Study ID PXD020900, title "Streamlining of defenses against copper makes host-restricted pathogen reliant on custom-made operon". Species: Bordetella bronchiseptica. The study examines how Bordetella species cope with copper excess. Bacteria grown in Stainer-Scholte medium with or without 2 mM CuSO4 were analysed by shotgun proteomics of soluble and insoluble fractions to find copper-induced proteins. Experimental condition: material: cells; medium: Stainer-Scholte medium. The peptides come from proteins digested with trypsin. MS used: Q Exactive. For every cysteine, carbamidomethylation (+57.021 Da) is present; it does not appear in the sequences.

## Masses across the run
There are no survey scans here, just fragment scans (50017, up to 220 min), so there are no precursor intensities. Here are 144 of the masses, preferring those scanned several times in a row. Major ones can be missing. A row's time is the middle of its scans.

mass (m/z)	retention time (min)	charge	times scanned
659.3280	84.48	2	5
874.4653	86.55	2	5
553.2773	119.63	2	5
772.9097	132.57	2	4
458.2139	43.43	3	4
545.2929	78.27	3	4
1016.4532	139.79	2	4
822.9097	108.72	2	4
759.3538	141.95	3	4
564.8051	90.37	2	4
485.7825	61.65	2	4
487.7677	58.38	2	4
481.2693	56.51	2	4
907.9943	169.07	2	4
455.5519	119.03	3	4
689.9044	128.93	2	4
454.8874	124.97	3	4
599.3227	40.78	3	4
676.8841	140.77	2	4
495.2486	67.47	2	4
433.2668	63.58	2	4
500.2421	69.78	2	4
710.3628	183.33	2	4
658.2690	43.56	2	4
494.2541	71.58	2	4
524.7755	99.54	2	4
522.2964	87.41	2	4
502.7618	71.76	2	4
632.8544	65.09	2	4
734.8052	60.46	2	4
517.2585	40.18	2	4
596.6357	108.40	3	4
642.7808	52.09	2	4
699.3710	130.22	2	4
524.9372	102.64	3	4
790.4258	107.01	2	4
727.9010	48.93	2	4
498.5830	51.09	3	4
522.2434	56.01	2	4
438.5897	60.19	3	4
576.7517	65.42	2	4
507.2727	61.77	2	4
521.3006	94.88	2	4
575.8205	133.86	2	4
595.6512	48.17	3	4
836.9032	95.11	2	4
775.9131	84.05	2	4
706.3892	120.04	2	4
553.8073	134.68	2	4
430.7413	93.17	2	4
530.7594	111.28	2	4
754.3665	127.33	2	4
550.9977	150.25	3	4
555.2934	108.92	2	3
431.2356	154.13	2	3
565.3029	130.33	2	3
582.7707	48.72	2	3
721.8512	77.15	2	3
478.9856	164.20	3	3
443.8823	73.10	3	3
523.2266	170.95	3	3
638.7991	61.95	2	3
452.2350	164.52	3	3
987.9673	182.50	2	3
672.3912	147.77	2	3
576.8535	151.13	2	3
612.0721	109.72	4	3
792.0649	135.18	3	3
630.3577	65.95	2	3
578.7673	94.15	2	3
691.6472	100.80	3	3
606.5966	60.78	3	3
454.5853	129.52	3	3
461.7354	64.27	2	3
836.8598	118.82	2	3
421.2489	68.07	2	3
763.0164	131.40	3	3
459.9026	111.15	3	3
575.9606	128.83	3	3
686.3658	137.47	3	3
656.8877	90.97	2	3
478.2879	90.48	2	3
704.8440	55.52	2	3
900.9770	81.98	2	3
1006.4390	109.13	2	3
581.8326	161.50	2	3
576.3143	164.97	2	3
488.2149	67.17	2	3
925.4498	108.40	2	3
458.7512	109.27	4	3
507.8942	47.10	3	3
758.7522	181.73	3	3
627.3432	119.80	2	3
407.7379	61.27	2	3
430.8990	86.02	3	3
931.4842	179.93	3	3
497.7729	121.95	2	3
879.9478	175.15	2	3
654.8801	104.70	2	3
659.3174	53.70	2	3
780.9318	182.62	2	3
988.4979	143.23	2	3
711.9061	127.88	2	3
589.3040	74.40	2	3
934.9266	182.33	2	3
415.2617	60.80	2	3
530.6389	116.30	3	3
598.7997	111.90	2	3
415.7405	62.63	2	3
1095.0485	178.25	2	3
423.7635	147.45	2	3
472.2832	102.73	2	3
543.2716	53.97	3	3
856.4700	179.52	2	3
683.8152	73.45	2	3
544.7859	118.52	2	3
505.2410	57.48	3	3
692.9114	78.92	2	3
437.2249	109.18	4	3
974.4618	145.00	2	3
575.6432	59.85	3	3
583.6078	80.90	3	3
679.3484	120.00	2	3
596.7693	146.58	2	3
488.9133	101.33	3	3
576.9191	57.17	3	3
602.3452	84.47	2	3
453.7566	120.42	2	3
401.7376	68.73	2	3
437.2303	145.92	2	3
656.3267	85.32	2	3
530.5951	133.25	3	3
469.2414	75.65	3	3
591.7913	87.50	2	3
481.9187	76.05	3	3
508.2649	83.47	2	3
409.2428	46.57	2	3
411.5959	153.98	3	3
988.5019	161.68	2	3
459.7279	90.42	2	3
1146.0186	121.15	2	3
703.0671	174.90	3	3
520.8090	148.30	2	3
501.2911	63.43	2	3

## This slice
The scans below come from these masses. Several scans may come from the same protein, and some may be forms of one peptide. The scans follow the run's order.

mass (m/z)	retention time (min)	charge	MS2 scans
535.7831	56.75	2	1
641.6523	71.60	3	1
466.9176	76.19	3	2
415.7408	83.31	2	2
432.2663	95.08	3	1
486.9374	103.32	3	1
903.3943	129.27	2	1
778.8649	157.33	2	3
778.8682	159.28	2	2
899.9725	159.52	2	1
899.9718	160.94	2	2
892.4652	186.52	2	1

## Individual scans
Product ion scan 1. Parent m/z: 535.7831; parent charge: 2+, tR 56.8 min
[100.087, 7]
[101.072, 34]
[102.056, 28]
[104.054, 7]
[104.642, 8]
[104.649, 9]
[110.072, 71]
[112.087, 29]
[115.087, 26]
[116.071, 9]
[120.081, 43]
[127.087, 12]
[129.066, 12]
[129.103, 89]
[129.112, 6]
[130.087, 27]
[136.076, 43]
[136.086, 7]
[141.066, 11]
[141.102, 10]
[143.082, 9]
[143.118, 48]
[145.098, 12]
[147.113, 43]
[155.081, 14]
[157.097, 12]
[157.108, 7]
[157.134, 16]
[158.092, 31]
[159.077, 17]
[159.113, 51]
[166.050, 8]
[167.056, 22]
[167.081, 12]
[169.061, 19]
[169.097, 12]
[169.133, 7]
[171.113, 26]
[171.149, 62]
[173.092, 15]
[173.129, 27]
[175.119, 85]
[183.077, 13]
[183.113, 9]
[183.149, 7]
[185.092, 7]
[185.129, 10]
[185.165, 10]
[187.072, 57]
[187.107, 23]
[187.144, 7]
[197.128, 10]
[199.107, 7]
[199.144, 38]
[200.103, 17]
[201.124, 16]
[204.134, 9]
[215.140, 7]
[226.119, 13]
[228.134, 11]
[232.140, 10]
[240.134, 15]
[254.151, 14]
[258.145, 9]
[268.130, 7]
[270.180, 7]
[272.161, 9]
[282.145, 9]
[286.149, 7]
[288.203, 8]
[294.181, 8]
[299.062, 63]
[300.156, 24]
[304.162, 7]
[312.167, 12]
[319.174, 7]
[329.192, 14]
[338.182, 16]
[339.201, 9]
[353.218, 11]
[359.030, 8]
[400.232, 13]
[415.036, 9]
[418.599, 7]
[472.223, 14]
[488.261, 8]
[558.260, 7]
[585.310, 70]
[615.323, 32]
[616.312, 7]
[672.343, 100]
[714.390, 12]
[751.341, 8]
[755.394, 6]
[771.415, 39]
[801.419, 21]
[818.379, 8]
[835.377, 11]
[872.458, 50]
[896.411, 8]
Interpreted peaks: 175.119: y1 +R, 232.140: y2 +G, 488.261: y4 +QQ, 585.310: y5 +P, 672.343: y6 +S, 771.415: y7 +V, 187.072: b2 +EG, 300.156: b3 +L, 157.108: y1-H2O, 158.092: y1-NH3, 169.061: b2-H2O, 282.145: b3-H2O, 102.056: a1, 159.077: a2, 272.161: a3, 101.072: Imm-Q, 112.087: Imm-R-NH3, 129.112: Imm-R
Proposed sequence: EGLVSPQQGR (99%)
Source protein: UbiC transcription regulator-associated domain protein (L490_2260, A0ABR4RG41)
Probable co-eluting peptide: VVASVSQAPGR [z=2] - 199.144: b2, 270.180: b3, 329.192: y3, 400.232: y4, 615.323: y6, 714.390: y7, 801.419: y8, 872.458: y9

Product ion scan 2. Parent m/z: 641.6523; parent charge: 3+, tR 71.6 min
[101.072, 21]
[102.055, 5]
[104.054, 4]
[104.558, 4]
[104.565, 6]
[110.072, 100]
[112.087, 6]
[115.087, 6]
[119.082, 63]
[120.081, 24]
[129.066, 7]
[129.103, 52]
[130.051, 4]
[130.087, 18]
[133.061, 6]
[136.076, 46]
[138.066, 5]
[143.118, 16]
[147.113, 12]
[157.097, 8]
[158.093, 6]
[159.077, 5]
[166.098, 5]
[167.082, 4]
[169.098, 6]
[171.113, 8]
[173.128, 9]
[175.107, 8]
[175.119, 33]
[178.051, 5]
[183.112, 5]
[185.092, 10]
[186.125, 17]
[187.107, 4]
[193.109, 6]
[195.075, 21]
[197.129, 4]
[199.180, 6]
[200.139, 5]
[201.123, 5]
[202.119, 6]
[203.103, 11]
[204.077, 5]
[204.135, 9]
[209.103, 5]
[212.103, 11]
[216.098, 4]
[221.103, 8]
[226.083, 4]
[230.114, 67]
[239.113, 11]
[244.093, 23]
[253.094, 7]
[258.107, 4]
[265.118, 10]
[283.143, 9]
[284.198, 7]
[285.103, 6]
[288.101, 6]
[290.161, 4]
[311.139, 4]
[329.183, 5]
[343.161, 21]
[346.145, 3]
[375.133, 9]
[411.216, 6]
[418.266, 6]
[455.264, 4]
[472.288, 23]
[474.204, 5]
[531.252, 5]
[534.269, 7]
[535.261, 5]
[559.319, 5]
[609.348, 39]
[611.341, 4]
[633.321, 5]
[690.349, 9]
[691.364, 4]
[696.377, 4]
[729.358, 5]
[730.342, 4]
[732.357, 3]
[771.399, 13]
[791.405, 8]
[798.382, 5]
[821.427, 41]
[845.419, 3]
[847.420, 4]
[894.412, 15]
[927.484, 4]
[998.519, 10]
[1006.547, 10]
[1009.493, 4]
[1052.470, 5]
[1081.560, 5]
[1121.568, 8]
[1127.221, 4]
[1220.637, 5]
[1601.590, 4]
Interpreted peaks: 175.119: y1 +R, 472.288: y4 +PVT, 609.348: y5 +H, 821.427: y7 +PD, 411.216: y7++, 1006.547: y9 +GK, 1121.568: y10 +D, 1220.637: y11 +V, 847.420: y15++, 230.114: b2 +TQ, 329.183: b3 +V, 158.093: y1-NH3, 455.264: y4-NH3, 212.103: b2-H2O, 202.119: a2, 343.161: int(QVD), 346.145: int(MVD), 375.133: int(DQM), 474.204: int(VDQM), 101.072: Imm-Q, 104.054: Imm-M, 110.072: Imm-H, 112.087: Imm-R-NH3
Proposed sequence: TQVDQMVDGKPDHPVTR (99%)
Source protein: Squalene synthase HpnD (hpnD, A0ABR4R8L0)

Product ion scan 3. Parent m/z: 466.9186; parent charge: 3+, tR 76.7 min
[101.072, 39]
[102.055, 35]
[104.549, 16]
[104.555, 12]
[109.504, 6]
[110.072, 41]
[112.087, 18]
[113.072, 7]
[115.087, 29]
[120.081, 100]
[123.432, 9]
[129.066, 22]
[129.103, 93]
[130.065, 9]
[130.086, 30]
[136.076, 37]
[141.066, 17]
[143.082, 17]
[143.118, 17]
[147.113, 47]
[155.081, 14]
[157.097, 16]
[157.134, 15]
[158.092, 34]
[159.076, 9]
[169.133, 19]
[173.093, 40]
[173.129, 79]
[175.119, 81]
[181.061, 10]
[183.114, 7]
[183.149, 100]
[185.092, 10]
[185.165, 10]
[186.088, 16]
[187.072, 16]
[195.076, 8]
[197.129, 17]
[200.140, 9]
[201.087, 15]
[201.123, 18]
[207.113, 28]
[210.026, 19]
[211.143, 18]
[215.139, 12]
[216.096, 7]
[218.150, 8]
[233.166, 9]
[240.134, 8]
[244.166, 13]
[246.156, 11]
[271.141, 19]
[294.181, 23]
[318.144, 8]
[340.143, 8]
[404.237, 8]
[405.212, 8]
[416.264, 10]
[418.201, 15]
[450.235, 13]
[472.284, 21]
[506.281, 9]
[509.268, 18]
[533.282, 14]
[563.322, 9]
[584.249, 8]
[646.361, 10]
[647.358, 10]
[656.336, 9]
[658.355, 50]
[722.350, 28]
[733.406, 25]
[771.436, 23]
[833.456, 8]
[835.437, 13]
Interpreted peaks: no assignments
Proposed sequence: unassigned

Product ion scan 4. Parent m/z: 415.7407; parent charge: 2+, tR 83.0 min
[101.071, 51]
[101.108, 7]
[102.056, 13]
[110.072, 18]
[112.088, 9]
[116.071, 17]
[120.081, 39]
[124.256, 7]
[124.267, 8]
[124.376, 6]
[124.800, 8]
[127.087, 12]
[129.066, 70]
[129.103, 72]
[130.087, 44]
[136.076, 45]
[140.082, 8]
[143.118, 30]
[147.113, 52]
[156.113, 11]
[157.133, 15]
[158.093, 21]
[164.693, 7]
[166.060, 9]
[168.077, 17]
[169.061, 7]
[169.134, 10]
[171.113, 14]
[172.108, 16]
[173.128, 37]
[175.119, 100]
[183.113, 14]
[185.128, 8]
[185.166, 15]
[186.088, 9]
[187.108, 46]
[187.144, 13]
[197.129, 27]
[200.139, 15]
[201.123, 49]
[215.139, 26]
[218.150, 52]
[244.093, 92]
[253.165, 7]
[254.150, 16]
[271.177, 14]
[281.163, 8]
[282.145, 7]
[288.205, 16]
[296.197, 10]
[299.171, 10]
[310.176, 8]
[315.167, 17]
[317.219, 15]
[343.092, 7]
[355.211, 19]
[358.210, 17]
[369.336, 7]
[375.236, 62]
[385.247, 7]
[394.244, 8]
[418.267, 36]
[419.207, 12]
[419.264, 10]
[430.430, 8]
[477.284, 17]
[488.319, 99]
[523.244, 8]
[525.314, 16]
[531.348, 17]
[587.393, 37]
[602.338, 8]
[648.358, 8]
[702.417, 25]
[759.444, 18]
Interpreted peaks: 175.119: y1 +R, 288.205: y2 +I, 375.236: y3 +S, 488.319: y4 +I, 587.393: y5 +V, 702.417: y6 +D, 759.444: y7 +G, 129.066: b2 +AG, 244.093: b3 +D, 158.093: y1-NH3, 271.177: y2-NH3, 358.210: y3-NH3, 101.071: a2, 112.088: Imm-R-NH3
Proposed sequence: AGDVISIR (99%)
Source protein: Small ribosomal subunit protein uS4 (rpsD, P0A4C6)

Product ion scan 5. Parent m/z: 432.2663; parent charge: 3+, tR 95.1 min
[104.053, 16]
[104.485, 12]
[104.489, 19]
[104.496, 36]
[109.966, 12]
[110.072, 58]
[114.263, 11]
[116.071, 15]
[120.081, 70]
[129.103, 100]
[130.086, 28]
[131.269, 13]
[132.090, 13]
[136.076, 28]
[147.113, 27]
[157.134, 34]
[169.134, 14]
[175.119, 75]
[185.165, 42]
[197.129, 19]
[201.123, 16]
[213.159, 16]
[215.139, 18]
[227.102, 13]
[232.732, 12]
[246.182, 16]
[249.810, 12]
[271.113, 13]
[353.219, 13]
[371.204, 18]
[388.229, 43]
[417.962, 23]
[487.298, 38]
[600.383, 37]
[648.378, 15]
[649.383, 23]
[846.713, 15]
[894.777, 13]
Interpreted peaks: no assignments
Proposed sequence: unassigned

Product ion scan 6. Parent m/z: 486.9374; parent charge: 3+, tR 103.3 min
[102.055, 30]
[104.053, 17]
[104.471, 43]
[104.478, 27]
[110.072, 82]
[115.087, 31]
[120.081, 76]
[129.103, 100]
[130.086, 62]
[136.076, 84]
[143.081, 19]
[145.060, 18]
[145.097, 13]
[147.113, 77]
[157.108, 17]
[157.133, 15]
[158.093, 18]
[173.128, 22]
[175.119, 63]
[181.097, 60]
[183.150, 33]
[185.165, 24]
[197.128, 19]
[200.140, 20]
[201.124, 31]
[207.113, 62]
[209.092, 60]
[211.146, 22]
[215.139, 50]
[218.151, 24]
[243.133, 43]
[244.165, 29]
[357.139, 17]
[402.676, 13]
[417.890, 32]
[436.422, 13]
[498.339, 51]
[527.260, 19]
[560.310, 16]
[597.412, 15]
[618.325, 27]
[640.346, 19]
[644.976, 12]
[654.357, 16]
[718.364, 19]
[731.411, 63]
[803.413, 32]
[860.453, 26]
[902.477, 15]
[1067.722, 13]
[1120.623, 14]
Interpreted peaks: no assignments
Proposed sequence: unidentified

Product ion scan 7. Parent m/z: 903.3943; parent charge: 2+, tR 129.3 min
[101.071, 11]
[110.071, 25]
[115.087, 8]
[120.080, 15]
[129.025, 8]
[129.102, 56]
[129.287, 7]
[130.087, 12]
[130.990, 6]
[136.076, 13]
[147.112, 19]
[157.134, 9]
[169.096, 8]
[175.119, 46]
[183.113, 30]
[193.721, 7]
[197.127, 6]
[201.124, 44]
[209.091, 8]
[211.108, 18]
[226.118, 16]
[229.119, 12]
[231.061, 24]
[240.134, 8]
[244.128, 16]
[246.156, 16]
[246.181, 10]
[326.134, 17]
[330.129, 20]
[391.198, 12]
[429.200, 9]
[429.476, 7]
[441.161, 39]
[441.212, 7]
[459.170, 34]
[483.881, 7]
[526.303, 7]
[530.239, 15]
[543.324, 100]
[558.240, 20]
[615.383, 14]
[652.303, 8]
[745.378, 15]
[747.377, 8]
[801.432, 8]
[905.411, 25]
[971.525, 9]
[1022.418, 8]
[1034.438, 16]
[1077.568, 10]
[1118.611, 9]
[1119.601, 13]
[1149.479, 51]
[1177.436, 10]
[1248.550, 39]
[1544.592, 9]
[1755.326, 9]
Interpreted peaks: 175.119: y1 +R, 246.156: y2 +A, 543.324: y5 +PSL, 745.378: y7 +SD, 905.411: y8 +C, 1149.479: y10 +DE, 1248.550: y11 +V, 229.119: b2 +EV, 459.170: b4 +DD, 558.240: b5 +V, 526.303: y5-NH3, 211.108: b2-H2O, 326.134: b3-H2O, 441.161: b4-H2O, 201.124: a2, 231.061: int(DD), 330.129: int(VDD), 429.200: int(VDDV)
Proposed sequence: EVDDVVDECSDPSLAR (99%)
Source protein: Squalene synthase HpnD (hpnD, A0ABR4R8L0)

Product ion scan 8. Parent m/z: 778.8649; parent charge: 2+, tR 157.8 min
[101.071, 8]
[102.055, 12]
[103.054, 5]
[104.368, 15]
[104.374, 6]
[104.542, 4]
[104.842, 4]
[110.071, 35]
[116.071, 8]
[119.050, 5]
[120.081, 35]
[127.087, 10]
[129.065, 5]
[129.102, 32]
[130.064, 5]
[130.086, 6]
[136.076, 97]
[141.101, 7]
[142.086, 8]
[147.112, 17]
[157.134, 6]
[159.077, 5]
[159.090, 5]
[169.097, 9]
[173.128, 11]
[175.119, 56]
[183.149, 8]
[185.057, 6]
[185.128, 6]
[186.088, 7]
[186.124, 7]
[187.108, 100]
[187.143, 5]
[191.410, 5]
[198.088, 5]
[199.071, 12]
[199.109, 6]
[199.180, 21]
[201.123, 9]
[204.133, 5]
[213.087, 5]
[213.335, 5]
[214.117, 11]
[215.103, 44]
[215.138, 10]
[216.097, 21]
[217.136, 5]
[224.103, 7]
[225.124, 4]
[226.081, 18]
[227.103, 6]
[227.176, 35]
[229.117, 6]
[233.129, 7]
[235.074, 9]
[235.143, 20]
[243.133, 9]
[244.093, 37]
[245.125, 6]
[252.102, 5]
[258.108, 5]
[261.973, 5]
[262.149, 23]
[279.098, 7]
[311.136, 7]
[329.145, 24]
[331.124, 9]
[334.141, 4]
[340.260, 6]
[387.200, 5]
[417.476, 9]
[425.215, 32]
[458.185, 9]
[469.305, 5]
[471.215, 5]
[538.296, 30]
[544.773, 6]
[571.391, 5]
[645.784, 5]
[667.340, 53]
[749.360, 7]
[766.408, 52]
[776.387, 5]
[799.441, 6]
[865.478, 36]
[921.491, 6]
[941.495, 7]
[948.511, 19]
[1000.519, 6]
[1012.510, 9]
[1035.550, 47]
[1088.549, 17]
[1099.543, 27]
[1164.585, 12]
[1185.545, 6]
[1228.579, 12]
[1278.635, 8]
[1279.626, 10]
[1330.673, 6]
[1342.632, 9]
Interpreted peaks: 175.119: y1 +R, 262.149: y2 +S, 425.215: y3 +Y, 538.296: y4 +L, 667.340: y5 +E, 766.408: y6 +V, 865.478: y7 +V, 1012.510: y8 +M(ox), 1099.543: y9 +S, 1228.579: y10 +E, 1342.632: y11 +N, 215.103: b2 +DV, 329.145: b3 +N, 458.185: b4 +E, 245.125: y2-NH3, 948.511: y8-CH4SO, 1035.550: y9-CH4SO, 1164.585: y10-CH4SO, 1278.635: y11-CH4SO, 311.136: b3-H2O, 187.108: a2, 186.124: int(VN-CO), 201.123: int(VE-CO), 214.117: int(VN), 215.138: int(EL-CO), 216.097: int(NE-CO), 225.124: int(EL-H2O), 226.081: int(NE-H2O), 229.117: int(VE), 235.074: int(SM(ox)), 243.133: int(EL), 244.093: int(NE), 331.124: int(NES), 334.141: int(SM(ox)V), 102.055: Imm-E, 136.076: Imm-Y
Proposed sequence: DVNESM(ox)VVELYSR (99%)
Source protein: Small ribosomal subunit protein uS4 (rpsD, P0A4C6)

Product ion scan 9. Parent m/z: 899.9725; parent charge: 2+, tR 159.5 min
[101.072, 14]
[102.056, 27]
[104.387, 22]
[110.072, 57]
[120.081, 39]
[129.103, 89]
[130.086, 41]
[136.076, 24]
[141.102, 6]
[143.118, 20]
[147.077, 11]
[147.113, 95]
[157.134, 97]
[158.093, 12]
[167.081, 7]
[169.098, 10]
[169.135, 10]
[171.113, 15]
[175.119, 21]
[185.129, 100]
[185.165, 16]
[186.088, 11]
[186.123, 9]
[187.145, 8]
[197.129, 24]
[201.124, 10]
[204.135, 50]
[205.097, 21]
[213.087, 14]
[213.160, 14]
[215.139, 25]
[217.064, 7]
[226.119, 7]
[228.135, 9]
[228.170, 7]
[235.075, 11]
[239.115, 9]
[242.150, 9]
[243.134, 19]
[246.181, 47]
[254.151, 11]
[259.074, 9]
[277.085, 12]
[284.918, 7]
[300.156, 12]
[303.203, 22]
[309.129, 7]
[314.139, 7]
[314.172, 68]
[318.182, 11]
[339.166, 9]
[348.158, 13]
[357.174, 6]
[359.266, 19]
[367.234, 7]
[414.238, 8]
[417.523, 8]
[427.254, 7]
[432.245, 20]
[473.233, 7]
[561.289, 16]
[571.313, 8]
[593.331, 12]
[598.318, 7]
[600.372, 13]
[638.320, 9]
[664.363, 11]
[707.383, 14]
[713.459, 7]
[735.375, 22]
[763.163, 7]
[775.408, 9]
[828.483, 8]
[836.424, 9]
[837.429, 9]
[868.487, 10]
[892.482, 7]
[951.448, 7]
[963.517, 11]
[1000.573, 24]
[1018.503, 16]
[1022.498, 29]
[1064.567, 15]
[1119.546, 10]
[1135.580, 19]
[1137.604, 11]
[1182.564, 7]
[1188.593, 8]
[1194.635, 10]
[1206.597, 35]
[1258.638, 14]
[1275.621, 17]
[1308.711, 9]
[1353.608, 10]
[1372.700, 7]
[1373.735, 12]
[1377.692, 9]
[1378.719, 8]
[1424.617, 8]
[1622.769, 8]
Interpreted peaks: 147.113: y1 +K, 246.181: y2 +V, 359.266: y3 +L, 593.331: y5 +SM(ox), 664.363: y6 +A, 892.482: y8 +DI, 963.517: y9 +A, 1064.567: y10 +T, 1258.638: y12 +GH, 1372.700: y13 +N, 185.129: b2 +AI, 314.172: b3 +E, 427.254: b4 +L, 598.318: b6 +NG, 735.375: b7 +H, 836.424: b8 +T, 1022.498: b10 +AD, 1135.580: b11 +I, 1206.597: b12 +A, 129.103: y1-H2O, 130.086: y1-NH3, 228.170: y2-H2O, 600.372: y6-CH4SO, 713.459: y7-CH4SO, 828.483: y8-CH4SO, 1000.573: y10-CH4SO, 1188.593: b12-H2O, 1275.621: b13-H2O, 638.320: b13-H2O++, 157.134: a2, 707.383: a7, 185.165: int(LV-CO), 213.160: int(LV), 215.139: int(IE-CO), 217.064: int(SM(ox)-H2O), 228.135: int(LN), 235.075: int(SM(ox)), 239.115: int(HT), 243.134: int(IE), 300.156: int(ADI), 309.129: int(NGH), 339.166: int(ELN-H2O), 348.158: int(SM(ox)L), 357.174: int(ELN), 102.056: Imm-E, 110.072: Imm-H, 837.429: b8 M+1
Proposed sequence: AIELNGHTADIASM(ox)LVK (99%)
Source protein: Small ribosomal subunit protein uS4 (rpsD, P0A4C6)
Probable co-eluting peptide: FGIEM(ox)STDQTLEEVGK [z=2] - 204.135: y2, 205.097: b2, 303.203: y3, 318.182: b3, 432.245: y4, 561.289: y5, 1018.503: y9, 1119.546: y10

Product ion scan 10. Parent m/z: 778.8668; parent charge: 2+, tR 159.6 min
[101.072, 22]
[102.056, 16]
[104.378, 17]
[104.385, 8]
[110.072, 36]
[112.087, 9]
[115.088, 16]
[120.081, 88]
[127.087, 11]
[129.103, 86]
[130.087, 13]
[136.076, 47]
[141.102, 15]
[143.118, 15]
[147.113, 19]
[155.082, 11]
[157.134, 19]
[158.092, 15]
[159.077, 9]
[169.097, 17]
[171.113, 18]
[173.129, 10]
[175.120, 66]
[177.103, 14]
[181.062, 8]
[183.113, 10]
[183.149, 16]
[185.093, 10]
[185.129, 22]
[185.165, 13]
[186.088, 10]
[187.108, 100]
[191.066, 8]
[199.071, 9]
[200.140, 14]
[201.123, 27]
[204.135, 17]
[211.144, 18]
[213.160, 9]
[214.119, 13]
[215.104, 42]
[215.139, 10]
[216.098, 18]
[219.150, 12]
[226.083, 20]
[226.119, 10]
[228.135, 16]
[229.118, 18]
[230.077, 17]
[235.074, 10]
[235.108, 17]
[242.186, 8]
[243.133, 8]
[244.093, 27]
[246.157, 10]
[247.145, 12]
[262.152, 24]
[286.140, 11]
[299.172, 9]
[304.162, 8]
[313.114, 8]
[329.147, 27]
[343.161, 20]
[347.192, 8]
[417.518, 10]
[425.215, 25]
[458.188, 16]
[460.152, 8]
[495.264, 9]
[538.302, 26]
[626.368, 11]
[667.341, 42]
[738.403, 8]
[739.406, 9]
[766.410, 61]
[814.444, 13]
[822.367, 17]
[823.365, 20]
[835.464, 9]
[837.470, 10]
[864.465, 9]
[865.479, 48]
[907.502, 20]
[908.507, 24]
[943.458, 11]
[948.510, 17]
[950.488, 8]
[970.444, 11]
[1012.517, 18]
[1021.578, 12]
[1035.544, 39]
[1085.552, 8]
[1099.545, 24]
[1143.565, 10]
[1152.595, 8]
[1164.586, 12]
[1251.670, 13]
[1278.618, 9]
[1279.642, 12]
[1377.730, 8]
Same precursor as scan 8, but 2 min later. Shared peaks include that scan's y2, y3, y4, y5, y6, y7, y8 and y9.
Interpreted peaks: 175.120: y1 +R, 262.152: y2 +S, 425.215: y3 +Y, 538.302: y4 +L, 667.341: y5 +E, 766.410: y6 +V, 865.479: y7 +V, 1012.517: y8 +M(ox), 1099.545: y9 +S, 215.104: b2 +DV, 329.147: b3 +N, 458.188: b4 +E, 158.092: y1-NH3, 948.510: y8-CH4SO, 1035.544: y9-CH4SO, 1164.586: y10-CH4SO, 187.108: a2, 343.161: int(VNE), 102.056: Imm-E, 112.087: Imm-R-NH3, 136.076: Imm-Y
Proposed sequence: DVNESM(ox)VVELYSR (99%)
Source protein: Small ribosomal subunit protein uS4 (rpsD, P0A4C6)

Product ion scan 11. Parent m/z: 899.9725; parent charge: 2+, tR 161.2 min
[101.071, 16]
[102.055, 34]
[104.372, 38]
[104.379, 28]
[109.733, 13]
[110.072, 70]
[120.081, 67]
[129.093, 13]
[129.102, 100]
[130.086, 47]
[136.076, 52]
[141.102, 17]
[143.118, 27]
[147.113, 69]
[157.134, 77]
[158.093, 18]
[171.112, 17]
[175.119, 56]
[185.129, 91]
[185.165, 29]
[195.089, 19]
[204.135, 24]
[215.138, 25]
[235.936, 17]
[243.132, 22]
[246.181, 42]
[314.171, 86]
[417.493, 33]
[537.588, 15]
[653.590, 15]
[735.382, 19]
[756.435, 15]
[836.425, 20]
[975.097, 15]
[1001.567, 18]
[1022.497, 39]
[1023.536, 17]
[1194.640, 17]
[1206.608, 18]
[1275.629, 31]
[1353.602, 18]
The same precursor as scan 9, but 2 min later. The peaks in common include scan 9's b2, b3, b7, b8, b10, b12, y1 and y2.
Interpreted peaks: 147.113: y1 +K, 246.181: y2 +V, 185.129: b2 +AI, 314.171: b3 +E, 735.382: b7, 836.425: b8 +T, 1022.497: b10 +AD, 1206.608: b12 +IA, 129.102: y1-H2O, 130.086: y1-NH3, 1194.640: y12-CH4SO, 1275.629: b13-H2O, 157.134: a2, 195.089: int(GH), 215.138: int(IE-CO), 243.132: int(IE), 102.055: Imm-E, 110.072: Imm-H
Proposed sequence: AIELNGHTADIASM(ox)LVK (99%)
Source protein: Small ribosomal subunit protein uS4 (rpsD, P0A4C6)

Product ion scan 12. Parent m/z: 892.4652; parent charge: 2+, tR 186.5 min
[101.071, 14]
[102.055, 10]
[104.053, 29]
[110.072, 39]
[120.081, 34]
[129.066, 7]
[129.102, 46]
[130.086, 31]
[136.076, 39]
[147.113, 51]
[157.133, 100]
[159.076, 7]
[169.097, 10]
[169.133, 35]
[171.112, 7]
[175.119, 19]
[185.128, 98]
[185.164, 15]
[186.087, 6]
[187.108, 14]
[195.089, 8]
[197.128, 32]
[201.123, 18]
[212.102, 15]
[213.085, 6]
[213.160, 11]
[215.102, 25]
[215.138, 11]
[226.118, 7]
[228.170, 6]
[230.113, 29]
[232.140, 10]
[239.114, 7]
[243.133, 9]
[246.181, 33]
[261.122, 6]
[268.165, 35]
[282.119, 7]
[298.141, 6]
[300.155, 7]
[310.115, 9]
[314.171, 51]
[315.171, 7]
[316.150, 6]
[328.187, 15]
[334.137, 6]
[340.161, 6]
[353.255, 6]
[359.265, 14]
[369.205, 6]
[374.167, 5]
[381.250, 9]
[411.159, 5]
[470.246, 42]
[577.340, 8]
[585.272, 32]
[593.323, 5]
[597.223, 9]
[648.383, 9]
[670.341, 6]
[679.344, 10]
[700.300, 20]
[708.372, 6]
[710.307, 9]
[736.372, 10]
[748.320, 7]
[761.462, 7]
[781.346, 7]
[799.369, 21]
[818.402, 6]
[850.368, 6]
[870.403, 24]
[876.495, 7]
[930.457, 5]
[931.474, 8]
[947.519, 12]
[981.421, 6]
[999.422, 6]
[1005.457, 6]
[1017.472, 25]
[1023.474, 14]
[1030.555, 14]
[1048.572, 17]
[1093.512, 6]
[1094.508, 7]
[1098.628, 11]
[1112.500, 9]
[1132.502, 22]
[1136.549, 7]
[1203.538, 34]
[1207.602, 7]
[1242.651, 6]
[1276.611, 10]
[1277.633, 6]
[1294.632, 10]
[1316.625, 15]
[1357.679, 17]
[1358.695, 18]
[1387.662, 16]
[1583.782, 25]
Compared with scan 9, this peptide measures about 15.01 Da lighter. Recurring here: that scan's b2, b3, y1, y2 and y3. Shifted by that mass: that scan's y13 to 1357.679.
Interpreted peaks: 147.113: y1 +K, 246.181: y2 +V, 359.265: y3 +L, 577.340: y5 +SM, 648.383: y6 +A, 761.462: y7 +I, 876.495: y8 +D, 947.519: y9 +A, 1048.572: y10 +T, 593.323: y11++ +H, 1242.651: y12 +G, 1357.679: y13 +N(deam), 679.344: y13++, 185.128: b2 +AI, 314.171: b3 +E, 736.372: b7, 1023.474: b10 +TAD, 1136.549: b11 +I, 1207.602: b12 +A, 1294.632: b13 +S, 129.102: y1-H2O, 130.086: y1-NH3, 228.170: y2-H2O, 1030.555: y10-H2O, 670.341: y13-H2O++, 1005.457: b10-H2O, 1276.611: b13-H2O, 157.133: a2, 708.372: a7, 300.155: int(ADI), 310.115: int(N(deam)GH), 411.159: int(N(deam)GHT), 102.055: Imm-E, 104.053: Imm-M, 110.072: Imm-H
Proposed sequence: AIELN(deam)GHTADIASMLVK (99%)
Source protein: Small ribosomal subunit protein uS4 (rpsD, P0A4C6)

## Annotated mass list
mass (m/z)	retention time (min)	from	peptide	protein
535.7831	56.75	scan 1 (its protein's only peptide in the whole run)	EGLVSPQQGR	UbiC transcription regulator-associated domain protein (A0ABR4RG41) (rests on one peptide)
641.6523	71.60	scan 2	TQVDQMVDGKPDHPVTR	hpnD
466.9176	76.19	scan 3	no label	-
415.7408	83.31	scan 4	AGDVISIR	rpsD
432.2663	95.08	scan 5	no label	-
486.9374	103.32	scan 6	no label	-
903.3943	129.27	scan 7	EVDDVVDECSDPSLAR	hpnD
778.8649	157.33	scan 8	DVNESM(ox)VVELYSR	rpsD
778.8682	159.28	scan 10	DVNESM(ox)VVELYSR	rpsD
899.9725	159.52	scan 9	AIELNGHTADIASM(ox)LVK	rpsD
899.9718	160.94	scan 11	AIELNGHTADIASM(ox)LVK	rpsD
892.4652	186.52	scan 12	AIELN(deam)GHTADIASMLVK	rpsD

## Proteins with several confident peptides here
- Scans 2 and 7: 2 peptides of Squalene synthase HpnD (hpnD, A0ABR4R8L0). These scans cover residues 42-57 and 65-81 of its 287 residues.
- Scans 4, 8, 9, 10, 11 and 12: 3 peptides of Small ribosomal subunit protein uS4 (rpsD, P0A4C6). These scans cover residues 123-147 and 195-207 of its 207 residues.